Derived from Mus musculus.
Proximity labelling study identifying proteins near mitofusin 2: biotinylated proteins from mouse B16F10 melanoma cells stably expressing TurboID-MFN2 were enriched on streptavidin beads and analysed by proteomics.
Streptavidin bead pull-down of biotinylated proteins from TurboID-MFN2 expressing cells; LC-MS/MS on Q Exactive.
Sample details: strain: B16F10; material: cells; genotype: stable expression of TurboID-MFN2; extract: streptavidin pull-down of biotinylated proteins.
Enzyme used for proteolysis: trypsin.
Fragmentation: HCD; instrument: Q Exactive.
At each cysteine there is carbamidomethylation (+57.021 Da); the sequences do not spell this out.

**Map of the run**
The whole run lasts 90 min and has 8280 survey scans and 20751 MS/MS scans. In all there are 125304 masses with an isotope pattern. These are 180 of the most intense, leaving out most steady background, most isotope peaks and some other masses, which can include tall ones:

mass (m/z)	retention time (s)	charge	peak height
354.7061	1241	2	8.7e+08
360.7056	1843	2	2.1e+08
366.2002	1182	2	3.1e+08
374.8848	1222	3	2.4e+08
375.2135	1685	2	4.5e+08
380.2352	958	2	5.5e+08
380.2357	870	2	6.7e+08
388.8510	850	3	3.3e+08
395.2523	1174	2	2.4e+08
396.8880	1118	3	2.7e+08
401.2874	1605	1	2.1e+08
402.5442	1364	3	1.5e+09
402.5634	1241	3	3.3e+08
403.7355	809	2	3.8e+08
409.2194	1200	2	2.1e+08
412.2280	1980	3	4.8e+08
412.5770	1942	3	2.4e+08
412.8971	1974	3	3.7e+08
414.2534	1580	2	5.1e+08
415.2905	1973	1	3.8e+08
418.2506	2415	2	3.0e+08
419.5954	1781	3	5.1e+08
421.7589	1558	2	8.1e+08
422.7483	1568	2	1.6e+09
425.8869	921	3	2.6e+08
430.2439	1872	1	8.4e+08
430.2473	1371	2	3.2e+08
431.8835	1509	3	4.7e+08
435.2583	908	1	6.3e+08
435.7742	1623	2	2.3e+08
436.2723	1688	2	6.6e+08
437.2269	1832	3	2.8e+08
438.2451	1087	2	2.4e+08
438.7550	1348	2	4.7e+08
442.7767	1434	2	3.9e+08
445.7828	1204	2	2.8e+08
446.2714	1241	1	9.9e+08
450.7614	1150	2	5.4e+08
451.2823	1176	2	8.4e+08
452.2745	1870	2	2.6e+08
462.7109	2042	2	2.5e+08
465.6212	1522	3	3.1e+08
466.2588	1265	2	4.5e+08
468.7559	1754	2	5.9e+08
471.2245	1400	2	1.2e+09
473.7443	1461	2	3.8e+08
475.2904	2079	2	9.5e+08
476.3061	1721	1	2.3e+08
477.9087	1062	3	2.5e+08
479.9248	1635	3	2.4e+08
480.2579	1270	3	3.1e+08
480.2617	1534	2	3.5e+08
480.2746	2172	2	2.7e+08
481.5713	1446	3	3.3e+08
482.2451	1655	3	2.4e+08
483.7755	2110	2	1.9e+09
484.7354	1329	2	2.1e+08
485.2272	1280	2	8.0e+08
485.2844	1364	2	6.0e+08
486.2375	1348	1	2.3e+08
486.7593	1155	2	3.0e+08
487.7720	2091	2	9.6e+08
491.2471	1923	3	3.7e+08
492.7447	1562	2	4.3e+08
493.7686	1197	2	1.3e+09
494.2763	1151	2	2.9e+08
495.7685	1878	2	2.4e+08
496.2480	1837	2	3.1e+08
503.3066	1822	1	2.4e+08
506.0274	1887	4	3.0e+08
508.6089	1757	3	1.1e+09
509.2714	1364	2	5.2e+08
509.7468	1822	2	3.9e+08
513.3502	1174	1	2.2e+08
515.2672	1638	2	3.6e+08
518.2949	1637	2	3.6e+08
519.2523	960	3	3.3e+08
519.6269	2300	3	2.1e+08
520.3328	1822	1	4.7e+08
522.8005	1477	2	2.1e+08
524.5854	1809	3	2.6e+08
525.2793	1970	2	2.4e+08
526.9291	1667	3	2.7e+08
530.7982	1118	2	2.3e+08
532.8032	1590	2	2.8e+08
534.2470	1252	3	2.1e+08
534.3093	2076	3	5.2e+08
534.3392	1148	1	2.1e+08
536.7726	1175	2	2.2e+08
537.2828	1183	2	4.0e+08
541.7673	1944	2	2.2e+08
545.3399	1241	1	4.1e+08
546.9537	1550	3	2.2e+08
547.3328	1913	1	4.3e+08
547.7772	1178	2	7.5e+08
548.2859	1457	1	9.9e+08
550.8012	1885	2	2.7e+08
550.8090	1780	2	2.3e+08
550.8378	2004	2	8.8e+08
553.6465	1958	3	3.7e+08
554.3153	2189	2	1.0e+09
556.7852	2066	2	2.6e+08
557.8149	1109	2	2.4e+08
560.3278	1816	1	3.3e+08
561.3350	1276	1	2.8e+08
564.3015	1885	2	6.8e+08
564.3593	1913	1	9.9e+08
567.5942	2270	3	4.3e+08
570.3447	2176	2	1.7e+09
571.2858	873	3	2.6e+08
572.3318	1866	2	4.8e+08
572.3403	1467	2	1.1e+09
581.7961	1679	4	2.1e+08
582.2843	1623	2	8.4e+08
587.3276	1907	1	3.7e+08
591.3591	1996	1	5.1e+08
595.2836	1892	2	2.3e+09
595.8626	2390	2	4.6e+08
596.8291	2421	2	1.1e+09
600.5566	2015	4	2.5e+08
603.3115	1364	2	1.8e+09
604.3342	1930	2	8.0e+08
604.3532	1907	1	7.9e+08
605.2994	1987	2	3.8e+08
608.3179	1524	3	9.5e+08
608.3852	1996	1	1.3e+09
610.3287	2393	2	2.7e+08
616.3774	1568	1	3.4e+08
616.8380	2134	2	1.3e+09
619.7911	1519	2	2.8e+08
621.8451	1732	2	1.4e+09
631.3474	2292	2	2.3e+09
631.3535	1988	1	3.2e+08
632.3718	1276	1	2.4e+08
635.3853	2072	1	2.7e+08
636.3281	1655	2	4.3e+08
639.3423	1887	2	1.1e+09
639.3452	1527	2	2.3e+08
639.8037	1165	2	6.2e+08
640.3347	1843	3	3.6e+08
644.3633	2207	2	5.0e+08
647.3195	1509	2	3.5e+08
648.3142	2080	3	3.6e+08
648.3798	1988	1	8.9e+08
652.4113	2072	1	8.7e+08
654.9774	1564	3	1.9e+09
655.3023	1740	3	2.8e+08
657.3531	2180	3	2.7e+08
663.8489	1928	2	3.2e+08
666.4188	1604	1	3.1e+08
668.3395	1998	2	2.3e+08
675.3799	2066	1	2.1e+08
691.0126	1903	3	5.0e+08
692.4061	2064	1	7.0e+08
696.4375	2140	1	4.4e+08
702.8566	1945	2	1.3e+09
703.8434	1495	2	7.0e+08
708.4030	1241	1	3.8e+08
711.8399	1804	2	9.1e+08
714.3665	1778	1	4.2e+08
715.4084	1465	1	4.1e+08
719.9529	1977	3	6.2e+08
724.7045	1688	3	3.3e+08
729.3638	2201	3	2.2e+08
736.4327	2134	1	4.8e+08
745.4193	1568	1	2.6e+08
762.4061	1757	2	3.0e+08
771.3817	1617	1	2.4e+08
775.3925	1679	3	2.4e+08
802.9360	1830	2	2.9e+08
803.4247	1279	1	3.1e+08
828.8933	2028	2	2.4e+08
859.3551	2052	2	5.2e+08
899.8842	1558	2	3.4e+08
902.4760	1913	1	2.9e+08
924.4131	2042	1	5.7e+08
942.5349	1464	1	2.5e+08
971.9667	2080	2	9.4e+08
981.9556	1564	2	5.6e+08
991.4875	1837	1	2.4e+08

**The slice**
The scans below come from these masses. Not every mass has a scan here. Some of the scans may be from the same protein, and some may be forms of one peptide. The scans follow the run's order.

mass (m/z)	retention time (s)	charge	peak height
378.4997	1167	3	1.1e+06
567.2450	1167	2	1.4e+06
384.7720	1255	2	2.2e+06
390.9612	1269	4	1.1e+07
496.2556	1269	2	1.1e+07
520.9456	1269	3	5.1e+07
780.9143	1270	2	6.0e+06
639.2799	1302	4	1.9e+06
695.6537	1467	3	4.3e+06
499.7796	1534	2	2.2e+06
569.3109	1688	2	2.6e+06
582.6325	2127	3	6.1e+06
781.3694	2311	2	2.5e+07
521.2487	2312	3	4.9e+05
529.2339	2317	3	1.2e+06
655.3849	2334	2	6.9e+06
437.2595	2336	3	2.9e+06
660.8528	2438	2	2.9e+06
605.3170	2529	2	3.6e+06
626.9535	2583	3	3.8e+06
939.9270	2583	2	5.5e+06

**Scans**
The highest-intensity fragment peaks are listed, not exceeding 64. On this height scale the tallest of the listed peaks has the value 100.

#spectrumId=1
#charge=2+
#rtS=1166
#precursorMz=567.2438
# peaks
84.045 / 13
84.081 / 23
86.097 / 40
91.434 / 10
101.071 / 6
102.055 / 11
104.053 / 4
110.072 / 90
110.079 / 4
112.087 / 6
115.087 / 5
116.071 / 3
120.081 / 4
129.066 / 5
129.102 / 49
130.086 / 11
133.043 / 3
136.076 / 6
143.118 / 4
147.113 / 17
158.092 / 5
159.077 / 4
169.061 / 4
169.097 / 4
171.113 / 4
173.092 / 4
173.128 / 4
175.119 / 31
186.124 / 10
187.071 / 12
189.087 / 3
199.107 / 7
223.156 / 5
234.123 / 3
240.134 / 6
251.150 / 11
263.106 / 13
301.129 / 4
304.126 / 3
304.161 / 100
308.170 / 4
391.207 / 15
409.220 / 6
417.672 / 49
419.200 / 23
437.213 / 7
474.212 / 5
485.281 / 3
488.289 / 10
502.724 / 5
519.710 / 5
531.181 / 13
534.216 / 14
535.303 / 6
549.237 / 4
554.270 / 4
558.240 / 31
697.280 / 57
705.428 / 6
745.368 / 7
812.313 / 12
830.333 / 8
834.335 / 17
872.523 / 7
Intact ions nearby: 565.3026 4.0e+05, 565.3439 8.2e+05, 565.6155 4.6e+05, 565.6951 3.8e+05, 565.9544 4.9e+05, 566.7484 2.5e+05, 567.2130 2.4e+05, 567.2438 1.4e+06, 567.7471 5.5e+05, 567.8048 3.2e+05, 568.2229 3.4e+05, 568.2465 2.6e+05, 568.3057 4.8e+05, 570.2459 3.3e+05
Fragment annotation: Imm-E-H2O 84.045 | Imm-L/I 86.097 | a1 102.055 | Imm-H 110.072 | Imm-R-NH3 112.087 | Imm-Y 136.076 | internal GL-CO 143.118 | y1-NH3 158.092 | a2 159.077 | b2-H2O 169.061 | internal GL 171.113 | y1 175.119 | b2 187.071 | internal LH-CO 223.156 | internal LH 251.150 | internal HY 301.129 | y2 304.161 | internal GLH 308.170 | a4 409.220 | y6++ 417.672 | b4-H2O 419.200 | b4 437.213 | y7++ 474.212 | y8++ 502.724 | internal HYDD 531.181 | y4 534.216 | precursor-H2O++ 558.240 | y5 697.280 | b7-H2O 812.313 | b7 830.333 | y6 834.335
Peptide: EGLHYDDER
Conf.: firm, 99%
Lower-ranked matches: -
Source protein: Cytoplasmic dynein 2 intermediate chain 1 (Dync2i1, Q8C761)

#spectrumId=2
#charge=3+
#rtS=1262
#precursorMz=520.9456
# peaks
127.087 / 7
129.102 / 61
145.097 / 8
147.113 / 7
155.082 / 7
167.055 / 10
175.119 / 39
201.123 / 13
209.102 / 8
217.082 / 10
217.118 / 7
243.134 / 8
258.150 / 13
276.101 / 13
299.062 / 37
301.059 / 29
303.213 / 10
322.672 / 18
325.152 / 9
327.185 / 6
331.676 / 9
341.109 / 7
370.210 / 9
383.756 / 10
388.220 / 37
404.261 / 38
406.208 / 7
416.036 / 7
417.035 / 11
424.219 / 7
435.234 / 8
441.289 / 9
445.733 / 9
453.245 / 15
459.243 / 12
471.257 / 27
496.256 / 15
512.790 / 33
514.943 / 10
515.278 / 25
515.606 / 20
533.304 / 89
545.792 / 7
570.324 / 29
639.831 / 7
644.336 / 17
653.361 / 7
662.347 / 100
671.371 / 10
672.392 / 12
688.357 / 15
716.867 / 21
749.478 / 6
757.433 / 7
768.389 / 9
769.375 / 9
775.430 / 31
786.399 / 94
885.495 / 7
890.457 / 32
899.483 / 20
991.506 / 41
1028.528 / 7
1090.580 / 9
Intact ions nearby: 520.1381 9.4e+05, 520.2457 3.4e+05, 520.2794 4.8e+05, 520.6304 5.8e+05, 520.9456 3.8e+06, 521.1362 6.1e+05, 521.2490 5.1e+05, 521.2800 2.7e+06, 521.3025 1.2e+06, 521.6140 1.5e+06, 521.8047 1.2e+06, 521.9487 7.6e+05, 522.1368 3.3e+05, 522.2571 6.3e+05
Fragment annotation: internal GP-CO 127.087 | internal GP 155.082 | y1 175.119 | internal TV 201.123 | internal TD 217.082 | internal LE 243.134 | y4-H2O++ 258.150 | y2 303.213 | y5-H2O++ 322.672 | b7-H2O++ 327.185 | y5++ 331.676 | b4 370.210 | y6++ 388.220 | y3 404.261 | y7++ 445.733 | b5-H2O 453.245 | y12+++ 459.243 | b5 471.257 | y8++ 496.256 | precursor-H2O+++ 514.943 | y4 533.304 | y9++ 545.792 | b6 570.324 | y11++ 639.831 | y5-H2O 644.336 | b7-H2O 653.361 | y5 662.347 | b7 671.371 | y12++ 688.357 | y13++ 716.867 | b8-H2O 768.389 | b8-NH3 769.375 | y6 775.430 | b8 786.399 | y7 890.457 | b9 899.483 | y8 991.506 | b10 1028.528 | y9 1090.580
Peptide: KGPSTVTDLEETKR
Conf.: firm, 99%
Lower-ranked matches: -
Source protein: AP-2 complex subunit alpha-2 (Ap2a2, P17427)

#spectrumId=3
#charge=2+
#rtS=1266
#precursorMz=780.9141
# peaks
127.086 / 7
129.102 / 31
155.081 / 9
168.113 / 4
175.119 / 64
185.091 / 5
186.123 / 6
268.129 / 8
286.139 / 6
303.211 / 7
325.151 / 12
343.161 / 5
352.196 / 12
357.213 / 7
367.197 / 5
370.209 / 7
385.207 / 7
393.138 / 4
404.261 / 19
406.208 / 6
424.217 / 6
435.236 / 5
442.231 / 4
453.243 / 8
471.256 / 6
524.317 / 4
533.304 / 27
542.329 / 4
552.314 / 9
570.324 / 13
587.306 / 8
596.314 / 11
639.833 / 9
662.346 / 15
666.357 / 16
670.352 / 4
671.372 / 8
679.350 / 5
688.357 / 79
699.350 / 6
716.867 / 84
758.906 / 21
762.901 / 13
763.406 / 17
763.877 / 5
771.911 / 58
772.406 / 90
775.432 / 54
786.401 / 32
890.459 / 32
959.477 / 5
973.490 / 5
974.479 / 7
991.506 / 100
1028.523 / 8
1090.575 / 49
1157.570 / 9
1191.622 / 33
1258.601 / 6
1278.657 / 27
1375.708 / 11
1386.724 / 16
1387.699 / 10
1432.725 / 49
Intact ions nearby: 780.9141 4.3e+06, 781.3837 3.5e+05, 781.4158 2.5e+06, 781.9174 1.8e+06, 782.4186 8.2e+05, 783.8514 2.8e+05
The same neutral mass as scan 2, at another charge and at about the same time. The peaks in common include scan 2's y5, y6, y7, y8, y9, y11++, y12++ and y13++.
Fragment annotation: internal GP-CO 127.086 | internal GP 155.081 | b2-H2O 168.113 | y1 175.119 | internal PS 185.091 | b2 186.123 | internal PST-H2O 268.129 | internal PST 286.139 | y2 303.211 | internal GPST 343.161 | b4-H2O 352.196 | b4 370.209 | internal PSTV 385.207 | y3 404.261 | b5-H2O 453.243 | b5 471.256 | y4 533.304 | a6 542.329 | b6-H2O 552.314 | b6 570.324 | y10-H2O++ 587.306 | y10++ 596.314 | y11++ 639.833 | y5 662.346 | b7 671.372 | y12-H2O++ 679.350 | y12++ 688.357 | y13++ 716.867 | precursor-H2O++ 771.911 | precursor-NH3++ 772.406 | y6 775.432 | b8 786.401 | y7 890.459 | y8-H2O 973.490 | y8-NH3 974.479 | y8 991.506 | b10 1028.523 | y9 1090.575 | b11 1157.570 | y10 1191.622 | y11 1278.657 | y12 1375.708 | y13 1432.725
Peptide: KGPSTVTDLEETKR
Conf.: firm, 99%
Lower-ranked matches: -
Source protein: AP-2 complex subunit alpha-2 (Ap2a2, P17427)

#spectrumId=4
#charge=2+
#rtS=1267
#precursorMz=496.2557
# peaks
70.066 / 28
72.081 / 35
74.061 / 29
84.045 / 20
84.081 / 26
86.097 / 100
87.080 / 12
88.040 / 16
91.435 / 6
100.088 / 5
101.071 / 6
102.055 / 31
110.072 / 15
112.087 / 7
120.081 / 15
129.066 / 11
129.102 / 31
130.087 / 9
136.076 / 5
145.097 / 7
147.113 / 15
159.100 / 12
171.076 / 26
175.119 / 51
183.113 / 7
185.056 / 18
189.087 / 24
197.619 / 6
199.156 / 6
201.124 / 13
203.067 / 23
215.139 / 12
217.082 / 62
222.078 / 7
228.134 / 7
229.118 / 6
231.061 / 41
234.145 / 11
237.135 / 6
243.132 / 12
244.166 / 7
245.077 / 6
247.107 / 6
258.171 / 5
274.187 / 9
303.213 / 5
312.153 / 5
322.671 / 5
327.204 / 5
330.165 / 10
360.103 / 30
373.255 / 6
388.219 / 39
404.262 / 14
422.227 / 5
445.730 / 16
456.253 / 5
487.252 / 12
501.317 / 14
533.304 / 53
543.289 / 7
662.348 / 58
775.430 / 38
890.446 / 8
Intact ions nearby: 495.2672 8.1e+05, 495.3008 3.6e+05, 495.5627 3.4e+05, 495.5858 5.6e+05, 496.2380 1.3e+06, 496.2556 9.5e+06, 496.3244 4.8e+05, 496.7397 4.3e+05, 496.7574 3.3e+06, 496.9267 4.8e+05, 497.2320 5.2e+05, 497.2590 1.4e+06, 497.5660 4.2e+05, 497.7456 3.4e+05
Compared with scan 3, this peptide measures about 569.32 Da lighter. The two peak together, so the shorter may have broken off the longer in the ion source. The peaks in common include that scan's y1, y2, y3, y4, y5 and y6. Moved by the same mass: that scan's b8 to 217.082 (b2 here).
Fragment annotation: a1 74.061 | Imm-E-H2O 84.045 | Imm-K-NH3 84.081 | Imm-L/I 86.097 | Imm-D 88.040 | Imm-E 102.055 | Imm-R-NH3 112.087 | y1 175.119 | a2 189.087 | internal DL-CO 201.124 | internal LE-CO 215.139 | b2 217.082 | internal DL 229.118 | internal LE 243.132 | y2 303.213 | b3-H2O 312.153 | y5-H2O++ 322.671 | b3 330.165 | y6++ 388.219 | y3 404.262 | y7++ 445.730 | precursor-H2O++ 487.252 | y4 533.304 | y5 662.348 | y6 775.430
Peptide: TDLEETKR
Conf.: firm, 99%
Lower-ranked matches: -
Source protein: AP-2 complex subunit alpha-2 (Ap2a2, P17427)

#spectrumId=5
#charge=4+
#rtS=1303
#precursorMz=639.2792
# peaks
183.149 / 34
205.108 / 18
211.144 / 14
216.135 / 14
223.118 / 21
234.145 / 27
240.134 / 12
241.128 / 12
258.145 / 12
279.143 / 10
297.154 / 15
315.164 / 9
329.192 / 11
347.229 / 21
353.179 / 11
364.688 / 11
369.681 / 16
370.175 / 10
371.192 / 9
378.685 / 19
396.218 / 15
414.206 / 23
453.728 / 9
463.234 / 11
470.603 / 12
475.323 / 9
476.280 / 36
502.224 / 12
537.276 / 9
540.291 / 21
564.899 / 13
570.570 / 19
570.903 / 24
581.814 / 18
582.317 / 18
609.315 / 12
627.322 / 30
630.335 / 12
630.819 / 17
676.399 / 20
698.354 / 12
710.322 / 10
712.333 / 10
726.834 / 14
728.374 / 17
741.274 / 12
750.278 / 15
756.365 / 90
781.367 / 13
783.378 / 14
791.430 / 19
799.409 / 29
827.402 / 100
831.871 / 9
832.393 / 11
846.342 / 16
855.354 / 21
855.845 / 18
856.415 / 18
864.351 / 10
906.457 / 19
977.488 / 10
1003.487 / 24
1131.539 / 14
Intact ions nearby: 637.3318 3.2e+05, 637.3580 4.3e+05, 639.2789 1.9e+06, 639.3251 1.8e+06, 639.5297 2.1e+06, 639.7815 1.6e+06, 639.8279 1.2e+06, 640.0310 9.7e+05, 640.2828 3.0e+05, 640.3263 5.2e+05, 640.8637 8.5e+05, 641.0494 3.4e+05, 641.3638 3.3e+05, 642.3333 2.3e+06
Fragment annotation: no ion series assigned
Peptide: unidentified

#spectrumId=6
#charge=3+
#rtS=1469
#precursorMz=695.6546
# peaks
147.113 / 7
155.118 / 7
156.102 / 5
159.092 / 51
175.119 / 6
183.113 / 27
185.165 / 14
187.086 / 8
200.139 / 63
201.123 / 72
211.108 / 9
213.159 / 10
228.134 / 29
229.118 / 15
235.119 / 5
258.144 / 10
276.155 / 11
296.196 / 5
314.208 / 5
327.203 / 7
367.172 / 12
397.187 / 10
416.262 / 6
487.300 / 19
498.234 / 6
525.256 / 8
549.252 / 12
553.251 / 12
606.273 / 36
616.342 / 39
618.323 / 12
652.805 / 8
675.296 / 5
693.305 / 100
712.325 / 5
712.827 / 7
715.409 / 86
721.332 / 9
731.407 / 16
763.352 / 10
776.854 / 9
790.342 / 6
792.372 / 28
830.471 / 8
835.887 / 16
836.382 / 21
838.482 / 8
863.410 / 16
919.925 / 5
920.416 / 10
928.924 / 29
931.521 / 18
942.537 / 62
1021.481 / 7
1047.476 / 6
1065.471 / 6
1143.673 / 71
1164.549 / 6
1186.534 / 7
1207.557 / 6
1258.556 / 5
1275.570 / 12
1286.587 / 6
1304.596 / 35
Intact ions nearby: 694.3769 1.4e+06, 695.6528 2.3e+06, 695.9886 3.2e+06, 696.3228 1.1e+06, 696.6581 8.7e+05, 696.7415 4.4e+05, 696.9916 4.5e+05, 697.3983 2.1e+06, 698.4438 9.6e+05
Fragment annotation: y1 147.113 | Imm-W 159.092 | a2 201.123 | b2-H2O 211.108 | b2 229.118 | internal HP 235.119 | y2-H2O 258.144 | y2 276.155 | internal TQH 367.172 | b3-H2O 397.187 | b4-H2O 498.234 | y5 549.252 | internal WTQH 553.251 | y6 606.273 | y14++ 652.805 | y7-H2O 675.296 | y7 693.305 | y15-H2O++ 712.325 | y15-H2O++ M+1 712.827 | y15++ 721.332 | b6-H2O 763.352 | y16-NH3++ 776.854 | y8 792.372 | y17++ 835.887 | y17++ M+1 836.382 | y9 863.410 | y18-H2O++ 919.925 | y18-NH3++ 920.416 | y18++ 928.924 | y11 1021.481 | b12-H2O 1275.570 | y14-H2O 1286.587 | y14 1304.596
Peptide: EVWTQHPGEGTAVSGGSEEK
Conf.: firm, 99%
Lower-ranked matches: -
Source protein: Cytoplasmic dynein 2 intermediate chain 1 (Dync2i1, Q8C761)

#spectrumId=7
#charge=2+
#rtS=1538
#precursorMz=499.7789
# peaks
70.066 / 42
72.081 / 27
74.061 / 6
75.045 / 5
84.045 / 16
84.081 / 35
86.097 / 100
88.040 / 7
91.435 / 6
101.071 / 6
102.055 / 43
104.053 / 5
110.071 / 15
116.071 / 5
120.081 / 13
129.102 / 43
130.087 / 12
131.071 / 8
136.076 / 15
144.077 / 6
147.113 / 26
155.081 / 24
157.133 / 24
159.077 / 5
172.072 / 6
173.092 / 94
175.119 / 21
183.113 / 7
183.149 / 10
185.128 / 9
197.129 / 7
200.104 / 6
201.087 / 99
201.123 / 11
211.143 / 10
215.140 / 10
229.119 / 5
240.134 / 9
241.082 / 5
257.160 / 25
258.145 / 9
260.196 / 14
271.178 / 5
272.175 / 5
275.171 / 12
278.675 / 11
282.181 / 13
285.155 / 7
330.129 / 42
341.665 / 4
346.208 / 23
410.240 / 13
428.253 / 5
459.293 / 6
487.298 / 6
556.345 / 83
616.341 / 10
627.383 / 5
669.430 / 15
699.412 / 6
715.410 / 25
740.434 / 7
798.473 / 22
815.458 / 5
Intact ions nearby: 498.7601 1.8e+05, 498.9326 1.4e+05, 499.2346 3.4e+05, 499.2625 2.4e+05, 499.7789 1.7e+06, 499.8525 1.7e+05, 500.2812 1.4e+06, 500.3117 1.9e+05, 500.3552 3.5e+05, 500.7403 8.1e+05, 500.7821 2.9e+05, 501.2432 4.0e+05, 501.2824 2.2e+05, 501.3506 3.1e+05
Fragment annotation: Imm-P 70.066 | Imm-E-H2O 84.045 | Imm-K-NH3 84.081 | Imm-L/I 86.097 | Imm-Q 101.071 | Imm-E 102.055 | y1-H2O 129.102 | y1-NH3 130.087 | y1 147.113 | internal LA-CO 157.133 | a2 173.092 | internal LP-CO 183.149 | internal LA 185.128 | internal AQ 200.104 | b2 201.087 | internal LP 211.143 | y2-H2O 257.160 | y2-NH3 258.145 | y2 275.171 | y5++ 278.675 | internal PLA 282.181 | b3 330.129 | y3 346.208 | internal PLAQ 410.240 | y4 459.293 | y5 556.345 | y6 669.430 | y7 798.473
Peptide: AEELPLAQK
Conf.: firm, 99%
Lower-ranked matches: -
Source protein: Cytoplasmic dynein 2 intermediate chain 1 (Dync2i1, Q8C761)

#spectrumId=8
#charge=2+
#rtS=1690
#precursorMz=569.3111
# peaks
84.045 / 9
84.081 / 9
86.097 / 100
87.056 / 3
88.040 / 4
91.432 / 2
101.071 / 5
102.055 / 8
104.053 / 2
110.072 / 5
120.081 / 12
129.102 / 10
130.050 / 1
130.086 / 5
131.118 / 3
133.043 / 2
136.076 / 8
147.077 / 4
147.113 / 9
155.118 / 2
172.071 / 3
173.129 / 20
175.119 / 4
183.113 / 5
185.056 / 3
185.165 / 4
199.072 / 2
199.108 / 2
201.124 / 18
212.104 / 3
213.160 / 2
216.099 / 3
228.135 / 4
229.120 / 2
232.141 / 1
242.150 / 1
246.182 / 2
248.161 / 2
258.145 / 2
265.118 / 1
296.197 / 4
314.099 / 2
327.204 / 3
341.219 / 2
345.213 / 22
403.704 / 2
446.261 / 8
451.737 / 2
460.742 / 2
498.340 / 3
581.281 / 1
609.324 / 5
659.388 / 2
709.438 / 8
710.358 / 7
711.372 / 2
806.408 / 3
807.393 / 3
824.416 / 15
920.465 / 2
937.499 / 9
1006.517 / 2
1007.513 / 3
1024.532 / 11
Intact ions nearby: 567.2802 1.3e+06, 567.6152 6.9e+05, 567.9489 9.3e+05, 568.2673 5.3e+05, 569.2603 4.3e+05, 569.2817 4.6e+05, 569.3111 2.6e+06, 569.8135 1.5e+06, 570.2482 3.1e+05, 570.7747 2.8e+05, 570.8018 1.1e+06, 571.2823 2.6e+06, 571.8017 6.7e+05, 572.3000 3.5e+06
Fragment annotation: Imm-K-NH3 84.081 | Imm-L/I 86.097 | Imm-N 87.056 | y1-H2O 129.102 | y1-NH3 130.086 | Imm-Y 136.076 | y1 147.113 | a2 173.129 | b2-H2O 183.113 | internal TP 199.108 | b2 201.124 | internal NT 216.099 | internal LN 228.135 | y2 248.161 | internal TY 265.118 | b3-H2O 296.197 | y3-H2O 327.204 | y3 345.213 | y7-H2O++ 403.704 | y4 446.261 | y8-NH3++ 460.742 | y5 609.324 | y7-H2O 806.408 | y7-NH3 807.393 | y7 824.416 | y8-NH3 920.465 | y8 937.499 | y9-H2O 1006.517 | y9-NH3 1007.513 | y9 1024.532
Peptide: ISLNTYTPTK
Conf.: firm, 99%
Lower-ranked matches: -
Source protein: Inositol hexakisphosphate and diphosphoinositol-pentakisphosphate kinase 2 (Ppip5k2, Q6ZQB6)

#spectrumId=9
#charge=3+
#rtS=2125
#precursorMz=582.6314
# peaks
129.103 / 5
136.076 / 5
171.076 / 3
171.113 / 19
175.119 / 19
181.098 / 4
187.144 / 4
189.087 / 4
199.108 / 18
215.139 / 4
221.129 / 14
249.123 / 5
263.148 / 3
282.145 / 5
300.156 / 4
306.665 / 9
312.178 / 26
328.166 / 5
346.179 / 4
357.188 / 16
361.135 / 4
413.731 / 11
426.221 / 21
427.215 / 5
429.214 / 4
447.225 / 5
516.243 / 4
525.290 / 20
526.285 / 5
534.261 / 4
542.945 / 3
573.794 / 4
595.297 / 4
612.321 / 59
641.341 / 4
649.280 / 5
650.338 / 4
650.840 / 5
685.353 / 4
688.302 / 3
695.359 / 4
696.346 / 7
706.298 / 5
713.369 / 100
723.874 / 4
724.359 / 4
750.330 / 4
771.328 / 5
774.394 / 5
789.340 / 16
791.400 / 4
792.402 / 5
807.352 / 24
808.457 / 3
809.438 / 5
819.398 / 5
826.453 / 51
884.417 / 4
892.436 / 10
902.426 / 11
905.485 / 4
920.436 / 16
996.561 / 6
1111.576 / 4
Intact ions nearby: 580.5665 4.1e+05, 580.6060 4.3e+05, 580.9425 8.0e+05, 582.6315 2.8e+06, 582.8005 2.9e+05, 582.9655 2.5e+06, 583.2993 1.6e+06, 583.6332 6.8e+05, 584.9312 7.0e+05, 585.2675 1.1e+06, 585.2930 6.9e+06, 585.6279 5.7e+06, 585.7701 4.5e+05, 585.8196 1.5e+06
Fragment annotation: internal ST-H2O 171.076 | a2 171.113 | y1 175.119 | b2-H2O 181.098 | internal LT-CO 187.144 | internal ST 189.087 | b2 199.108 | internal LT 215.139 | internal TF-CO 221.129 | internal TF 249.123 | y4++ 263.148 | b3-H2O 282.145 | b3 300.156 | y5++ 306.665 | y2 312.178 | internal PTF-H2O 328.166 | internal PTF 346.179 | y6++ 357.188 | internal STDG 361.135 | y7++ 413.731 | y3 426.221 | b4-H2O 429.214 | b4 447.225 | b5-H2O 516.243 | y4 525.290 | b5 534.261 | y5-NH3 595.297 | y5 612.321 | internal PTFSTD 649.280 | y12++ 650.338 | y12++ M+1 650.840 | y6-H2O 695.359 | y6-NH3 696.346 | y6 713.369 | y13++ 723.874 | b7 750.330 | y14++ 774.394 | b8-H2O 789.340 | b8 807.352 | y7 826.453 | a9 892.436 | b9-H2O 902.426 | b9 920.436 | y9 996.561
Peptide: TPTFSTDGILTSVNHR
Conf.: firm, 98%
Lower-ranked matches: -
Source protein: Cytoplasmic dynein 2 intermediate chain 1 (Dync2i1, Q8C761)

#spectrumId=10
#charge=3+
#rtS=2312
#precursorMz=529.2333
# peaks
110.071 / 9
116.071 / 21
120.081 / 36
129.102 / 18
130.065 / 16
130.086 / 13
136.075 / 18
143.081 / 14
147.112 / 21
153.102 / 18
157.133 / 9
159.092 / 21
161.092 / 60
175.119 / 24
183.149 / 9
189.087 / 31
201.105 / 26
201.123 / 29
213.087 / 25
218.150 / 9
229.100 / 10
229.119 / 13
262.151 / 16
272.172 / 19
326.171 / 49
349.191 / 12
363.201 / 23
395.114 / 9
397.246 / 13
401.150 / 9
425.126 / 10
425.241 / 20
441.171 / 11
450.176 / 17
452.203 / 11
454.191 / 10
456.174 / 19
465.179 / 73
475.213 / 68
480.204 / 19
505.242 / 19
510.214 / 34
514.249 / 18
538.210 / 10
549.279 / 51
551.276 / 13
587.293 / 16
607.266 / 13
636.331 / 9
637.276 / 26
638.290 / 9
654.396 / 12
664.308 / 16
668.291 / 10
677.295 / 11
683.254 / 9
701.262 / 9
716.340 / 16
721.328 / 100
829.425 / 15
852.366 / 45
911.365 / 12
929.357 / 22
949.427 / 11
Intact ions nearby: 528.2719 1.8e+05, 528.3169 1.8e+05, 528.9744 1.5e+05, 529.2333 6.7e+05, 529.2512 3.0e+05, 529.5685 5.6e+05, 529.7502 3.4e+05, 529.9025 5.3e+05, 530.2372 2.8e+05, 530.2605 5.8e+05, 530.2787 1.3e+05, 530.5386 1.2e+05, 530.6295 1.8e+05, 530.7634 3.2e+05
Fragment annotation: Imm-W 159.092 | a2 161.092 | y1 175.119 | b2 189.087 | y2 262.151 | y3 363.201 | internal PMGD 401.150 | b4 425.126 | y8++ 475.213 | a5 510.214 | b5 538.210 | y4 549.279 | b6 637.276 | y5 664.308 | internal PD[Cation:Al]LVPM 677.295 | y6 721.328 | y7 852.366 | y8 949.427
Peptide: TSPDLVPMGDWTSR with an aluminium ion in place of three protons (+23.958 Da) (unlocalised)
Conf.: good, 90%
Lower-ranked matches: -
Source protein: AP-2 complex subunit alpha-2 (Ap2a2, P17427)

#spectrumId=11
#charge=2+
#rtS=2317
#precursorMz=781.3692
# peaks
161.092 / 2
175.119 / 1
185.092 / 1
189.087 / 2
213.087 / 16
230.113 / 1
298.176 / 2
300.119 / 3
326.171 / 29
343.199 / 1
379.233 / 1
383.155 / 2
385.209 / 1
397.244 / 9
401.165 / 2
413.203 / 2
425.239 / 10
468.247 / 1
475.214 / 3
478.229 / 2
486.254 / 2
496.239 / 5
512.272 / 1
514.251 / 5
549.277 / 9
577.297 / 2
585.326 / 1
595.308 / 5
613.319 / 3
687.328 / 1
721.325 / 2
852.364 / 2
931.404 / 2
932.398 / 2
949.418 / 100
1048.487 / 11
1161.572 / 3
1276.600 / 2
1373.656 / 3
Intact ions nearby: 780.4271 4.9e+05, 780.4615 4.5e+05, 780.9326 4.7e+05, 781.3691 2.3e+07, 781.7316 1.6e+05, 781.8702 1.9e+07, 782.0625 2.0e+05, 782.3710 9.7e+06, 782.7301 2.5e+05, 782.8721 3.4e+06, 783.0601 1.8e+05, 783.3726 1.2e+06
Relative to scan 10, the neutral mass is about 23.95 Da lighter. Shared peaks include scan 10's b2, y1, y4, y6, y7, y8 and y8++. Shifted by that mass: that scan's b4 to 401.165, b5 to 514.251, b6 to 613.319.
Fragment annotation: a2 161.092 | y1 175.119 | internal SP 185.092 | b2 189.087 | internal PD 213.087 | internal SPD 300.119 | internal PDL 326.171 | b4-H2O 383.155 | b4 401.165 | internal SPDL 413.203 | internal PDLV 425.239 | y8++ 475.214 | a5 486.254 | b5-H2O 496.239 | b5 514.251 | y4 549.277 | a6 585.326 | b6-H2O 595.308 | b6 613.319 | y12++ 687.328 | y6 721.325 | y7 852.364 | y8-H2O 931.404 | y8-NH3 932.398 | y8 949.418 | y9 1048.487 | y10 1161.572 | y11 1276.600 | y12 1373.656
Peptide: TSPDLVPMGDWTSR
Conf.: firm, 99%
Lower-ranked matches: -
Source protein: AP-2 complex subunit alpha-2 (Ap2a2, P17427)

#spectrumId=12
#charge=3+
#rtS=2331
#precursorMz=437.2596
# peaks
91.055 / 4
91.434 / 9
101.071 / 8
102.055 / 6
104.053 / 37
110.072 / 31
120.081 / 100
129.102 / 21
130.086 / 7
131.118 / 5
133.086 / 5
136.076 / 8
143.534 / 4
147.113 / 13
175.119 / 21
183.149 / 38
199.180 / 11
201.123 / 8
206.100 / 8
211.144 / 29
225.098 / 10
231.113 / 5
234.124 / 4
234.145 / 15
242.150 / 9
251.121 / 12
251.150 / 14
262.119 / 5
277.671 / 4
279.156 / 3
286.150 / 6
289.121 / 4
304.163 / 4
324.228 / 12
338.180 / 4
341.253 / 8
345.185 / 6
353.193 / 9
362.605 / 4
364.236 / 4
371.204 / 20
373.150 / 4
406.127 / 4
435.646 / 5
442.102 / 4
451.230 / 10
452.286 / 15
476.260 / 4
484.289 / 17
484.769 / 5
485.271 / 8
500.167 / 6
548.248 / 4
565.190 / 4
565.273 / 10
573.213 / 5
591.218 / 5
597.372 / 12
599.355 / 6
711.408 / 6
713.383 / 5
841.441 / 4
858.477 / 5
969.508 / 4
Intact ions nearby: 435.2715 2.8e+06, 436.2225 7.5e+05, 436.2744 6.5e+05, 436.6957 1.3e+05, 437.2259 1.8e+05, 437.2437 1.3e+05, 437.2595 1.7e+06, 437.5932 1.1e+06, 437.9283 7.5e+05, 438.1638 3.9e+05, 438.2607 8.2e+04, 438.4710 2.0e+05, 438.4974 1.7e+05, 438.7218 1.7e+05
Fragment annotation: Imm-Q 101.071 | Imm-H 110.072 | Imm-F 120.081 | y1-H2O 129.102 | y1-NH3 130.086 | y1 147.113 | a2 183.149 | b2 211.144 | internal HS 225.098 | internal FN-CO 234.124 | y2 234.145 | internal IQ 242.150 | internal LH 251.150 | internal FN 262.119 | b3 324.228 | internal LHS 338.180 | y3-H2O 353.193 | internal LLH 364.236 | y3 371.204 | b4 452.286 | y4 484.289 | y8-H2O++ 484.769 | y5 597.372 | b5 599.355 | y6 711.408 | y7 858.477 | y8-NH3 969.508
Peptide: PLIQFNLLHSK
Conf.: firm, 99%
Lower-ranked matches: -
Source protein: AP-2 complex subunit alpha-2 (Ap2a2, P17427)

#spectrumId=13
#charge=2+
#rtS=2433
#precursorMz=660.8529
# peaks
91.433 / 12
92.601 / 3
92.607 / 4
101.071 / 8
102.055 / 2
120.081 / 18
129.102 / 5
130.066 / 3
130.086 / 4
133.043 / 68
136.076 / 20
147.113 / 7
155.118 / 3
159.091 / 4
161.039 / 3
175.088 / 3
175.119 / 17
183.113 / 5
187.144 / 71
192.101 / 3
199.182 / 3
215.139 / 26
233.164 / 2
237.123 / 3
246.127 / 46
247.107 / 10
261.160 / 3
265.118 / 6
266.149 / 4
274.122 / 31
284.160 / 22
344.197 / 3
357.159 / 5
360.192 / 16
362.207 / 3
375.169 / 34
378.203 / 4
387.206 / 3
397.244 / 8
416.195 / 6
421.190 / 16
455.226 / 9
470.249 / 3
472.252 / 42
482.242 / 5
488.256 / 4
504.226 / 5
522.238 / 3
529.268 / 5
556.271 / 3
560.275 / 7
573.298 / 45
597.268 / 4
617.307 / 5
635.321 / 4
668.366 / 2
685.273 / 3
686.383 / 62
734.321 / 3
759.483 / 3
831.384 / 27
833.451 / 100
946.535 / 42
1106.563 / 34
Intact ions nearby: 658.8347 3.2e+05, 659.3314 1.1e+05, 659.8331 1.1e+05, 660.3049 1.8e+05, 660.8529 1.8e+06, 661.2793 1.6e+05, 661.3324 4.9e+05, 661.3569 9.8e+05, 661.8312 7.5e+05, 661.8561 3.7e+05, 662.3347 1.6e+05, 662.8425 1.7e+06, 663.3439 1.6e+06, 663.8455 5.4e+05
Fragment annotation: Imm-E 102.055 | Imm-F 120.081 | Imm-C(cam) 133.043 | y1 175.119 | a2 187.144 | b2 215.139 | internal LF-CO 233.164 | internal LC-CO 246.127 | internal LF 261.160 | internal LC 274.122 | internal FLT-H2O 344.197 | b3-H2O 357.159 | internal FLT 362.207 | b3 375.169 | internal LCL 387.206 | internal CLF 421.190 | y4-NH3 455.226 | y4 472.252 | b4 488.256 | y5-NH3 556.271 | y5 573.298 | b5-H2O 617.307 | b5 635.321 | y6-H2O 668.366 | y6 686.383 | y7 833.451 | y8 946.535 | y9 1106.563
Peptide: TLCLFLTPAER
Conf.: firm, 99%
Lower-ranked matches: -
Source protein: Guanine nucleotide exchange factor C9orf72 homolog (C9orf72, Q6DFW0)

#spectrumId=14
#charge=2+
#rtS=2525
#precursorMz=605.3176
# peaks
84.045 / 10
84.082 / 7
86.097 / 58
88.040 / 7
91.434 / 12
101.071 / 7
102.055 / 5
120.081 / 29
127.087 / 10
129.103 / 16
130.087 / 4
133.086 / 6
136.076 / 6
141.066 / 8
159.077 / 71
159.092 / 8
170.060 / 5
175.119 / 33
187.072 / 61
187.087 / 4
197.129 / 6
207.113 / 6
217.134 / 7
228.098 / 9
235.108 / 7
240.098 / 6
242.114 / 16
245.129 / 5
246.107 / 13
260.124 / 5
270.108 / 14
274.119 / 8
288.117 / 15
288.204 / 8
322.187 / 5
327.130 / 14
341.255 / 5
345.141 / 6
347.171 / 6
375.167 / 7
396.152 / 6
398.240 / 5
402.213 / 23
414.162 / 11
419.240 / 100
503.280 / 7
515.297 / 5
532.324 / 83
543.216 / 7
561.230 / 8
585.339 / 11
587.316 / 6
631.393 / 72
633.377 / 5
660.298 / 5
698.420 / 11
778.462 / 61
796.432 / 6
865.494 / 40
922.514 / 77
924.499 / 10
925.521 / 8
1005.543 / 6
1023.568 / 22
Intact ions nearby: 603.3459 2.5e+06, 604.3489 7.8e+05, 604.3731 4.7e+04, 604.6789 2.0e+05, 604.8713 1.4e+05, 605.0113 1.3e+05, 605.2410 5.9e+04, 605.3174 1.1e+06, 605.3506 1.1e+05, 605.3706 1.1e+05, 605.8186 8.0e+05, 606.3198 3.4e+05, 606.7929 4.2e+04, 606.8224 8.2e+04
Fragment annotation: Imm-L/I 86.097 | a1 88.040 | Imm-F 120.081 | a2 159.077 | y1 175.119 | b2 187.072 | internal SF-CO 207.113 | internal PF-CO 217.134 | internal TGS-H2O 228.098 | internal SF 235.108 | internal PF 245.129 | internal TGS 246.107 | a3 260.124 | b3-H2O 270.108 | b3 288.117 | y2 322.187 | b4-H2O 327.130 | b4 345.141 | y3-NH3 402.213 | b5-H2O 414.162 | y3 419.240 | y9-H2O++ 503.280 | y4-NH3 515.297 | y4 532.324 | b6-H2O 561.230 | y5 631.393 | b7-H2O 660.298 | y6 778.462 | y7 865.494 | y8 922.514 | y9 1023.568
Peptide: DATGSFVLPFR
Conf.: firm, 99%
Lower-ranked matches: -
Source protein: Guanine nucleotide exchange factor C9orf72 homolog (C9orf72, Q6DFW0)

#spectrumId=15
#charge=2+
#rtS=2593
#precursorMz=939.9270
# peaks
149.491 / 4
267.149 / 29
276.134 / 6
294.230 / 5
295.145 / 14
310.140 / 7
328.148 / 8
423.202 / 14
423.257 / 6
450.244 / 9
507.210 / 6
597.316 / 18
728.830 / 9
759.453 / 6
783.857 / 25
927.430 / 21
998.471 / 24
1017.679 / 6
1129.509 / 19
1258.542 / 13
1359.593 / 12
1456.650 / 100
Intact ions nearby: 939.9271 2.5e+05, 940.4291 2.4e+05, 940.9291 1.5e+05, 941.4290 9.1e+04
Fragment annotation: a2 267.149 | internal FQ 276.134 | b2 295.145 | internal PTE-H2O 310.140 | internal PTE 328.148 | b3 423.202 | y3 450.244 | y4 597.316 | y12++ 728.830 | y13-H2O++ 783.857 | y7 927.430 | y8 998.471 | y9 1129.509 | y10 1258.542 | y11 1359.593 | y12 1456.650
Peptide: FFQPTEMASQDFFQR
Conf.: firm, 99%
Lower-ranked matches: -
Source protein: AP-2 complex subunit alpha-2 (Ap2a2, P17427)

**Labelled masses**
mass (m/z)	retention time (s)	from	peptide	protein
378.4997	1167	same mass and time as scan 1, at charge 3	EGLHYDDER	Dync2i1
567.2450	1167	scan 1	EGLHYDDER	Dync2i1
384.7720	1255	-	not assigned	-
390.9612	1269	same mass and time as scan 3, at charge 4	KGPSTVTDLEETKR	Ap2a2
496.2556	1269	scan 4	TDLEETKR	Ap2a2
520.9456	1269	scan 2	KGPSTVTDLEETKR	Ap2a2
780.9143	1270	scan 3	KGPSTVTDLEETKR	Ap2a2
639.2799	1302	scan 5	not assigned	-
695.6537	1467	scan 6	EVWTQHPGEGTAVSGGSEEK	Dync2i1
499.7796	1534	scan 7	AEELPLAQK	Dync2i1
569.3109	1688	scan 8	ISLNTYTPTK	Ppip5k2
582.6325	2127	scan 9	TPTFSTDGILTSVNHR	Dync2i1
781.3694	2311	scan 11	TSPDLVPMGDWTSR	Ap2a2
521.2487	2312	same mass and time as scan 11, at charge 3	TSPDLVPMGDWTSR	Ap2a2
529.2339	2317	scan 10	TSPDLVPMGDWTSR and an aluminium ion in place of three protons (+23.958 Da), position not fixed by the fragments	Ap2a2
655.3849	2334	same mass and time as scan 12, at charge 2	PLIQFNLLHSK	Ap2a2
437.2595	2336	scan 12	PLIQFNLLHSK	Ap2a2
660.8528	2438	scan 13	TLCLFLTPAER	C9orf72
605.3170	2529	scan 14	DATGSFVLPFR	C9orf72
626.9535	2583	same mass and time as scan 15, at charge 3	FFQPTEMASQDFFQR	Ap2a2
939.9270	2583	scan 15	FFQPTEMASQDFFQR	Ap2a2

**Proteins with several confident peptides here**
- Scans 1, 6, 7 and 9: 4 peptides of Cytoplasmic dynein 2 intermediate chain 1 (Dync2i1, Q8C761). These scans cover residues 267-275, 348-356, 496-515 and 690-705 of its 999 residues.
- Scans 2, 3, 4, 10, 11, 12 and 15: 5 peptides of AP-2 complex subunit alpha-2 (Ap2a2, P17427). These scans cover residues 178-191, 518-528, 619-632 and 825-839 of its 938 residues.
- Scans 13 and 14: 2 peptides of Guanine nucleotide exchange factor C9orf72 homolog (C9orf72, Q6DFW0). These scans cover residues 250-260 and 286-296 of its 481 residues.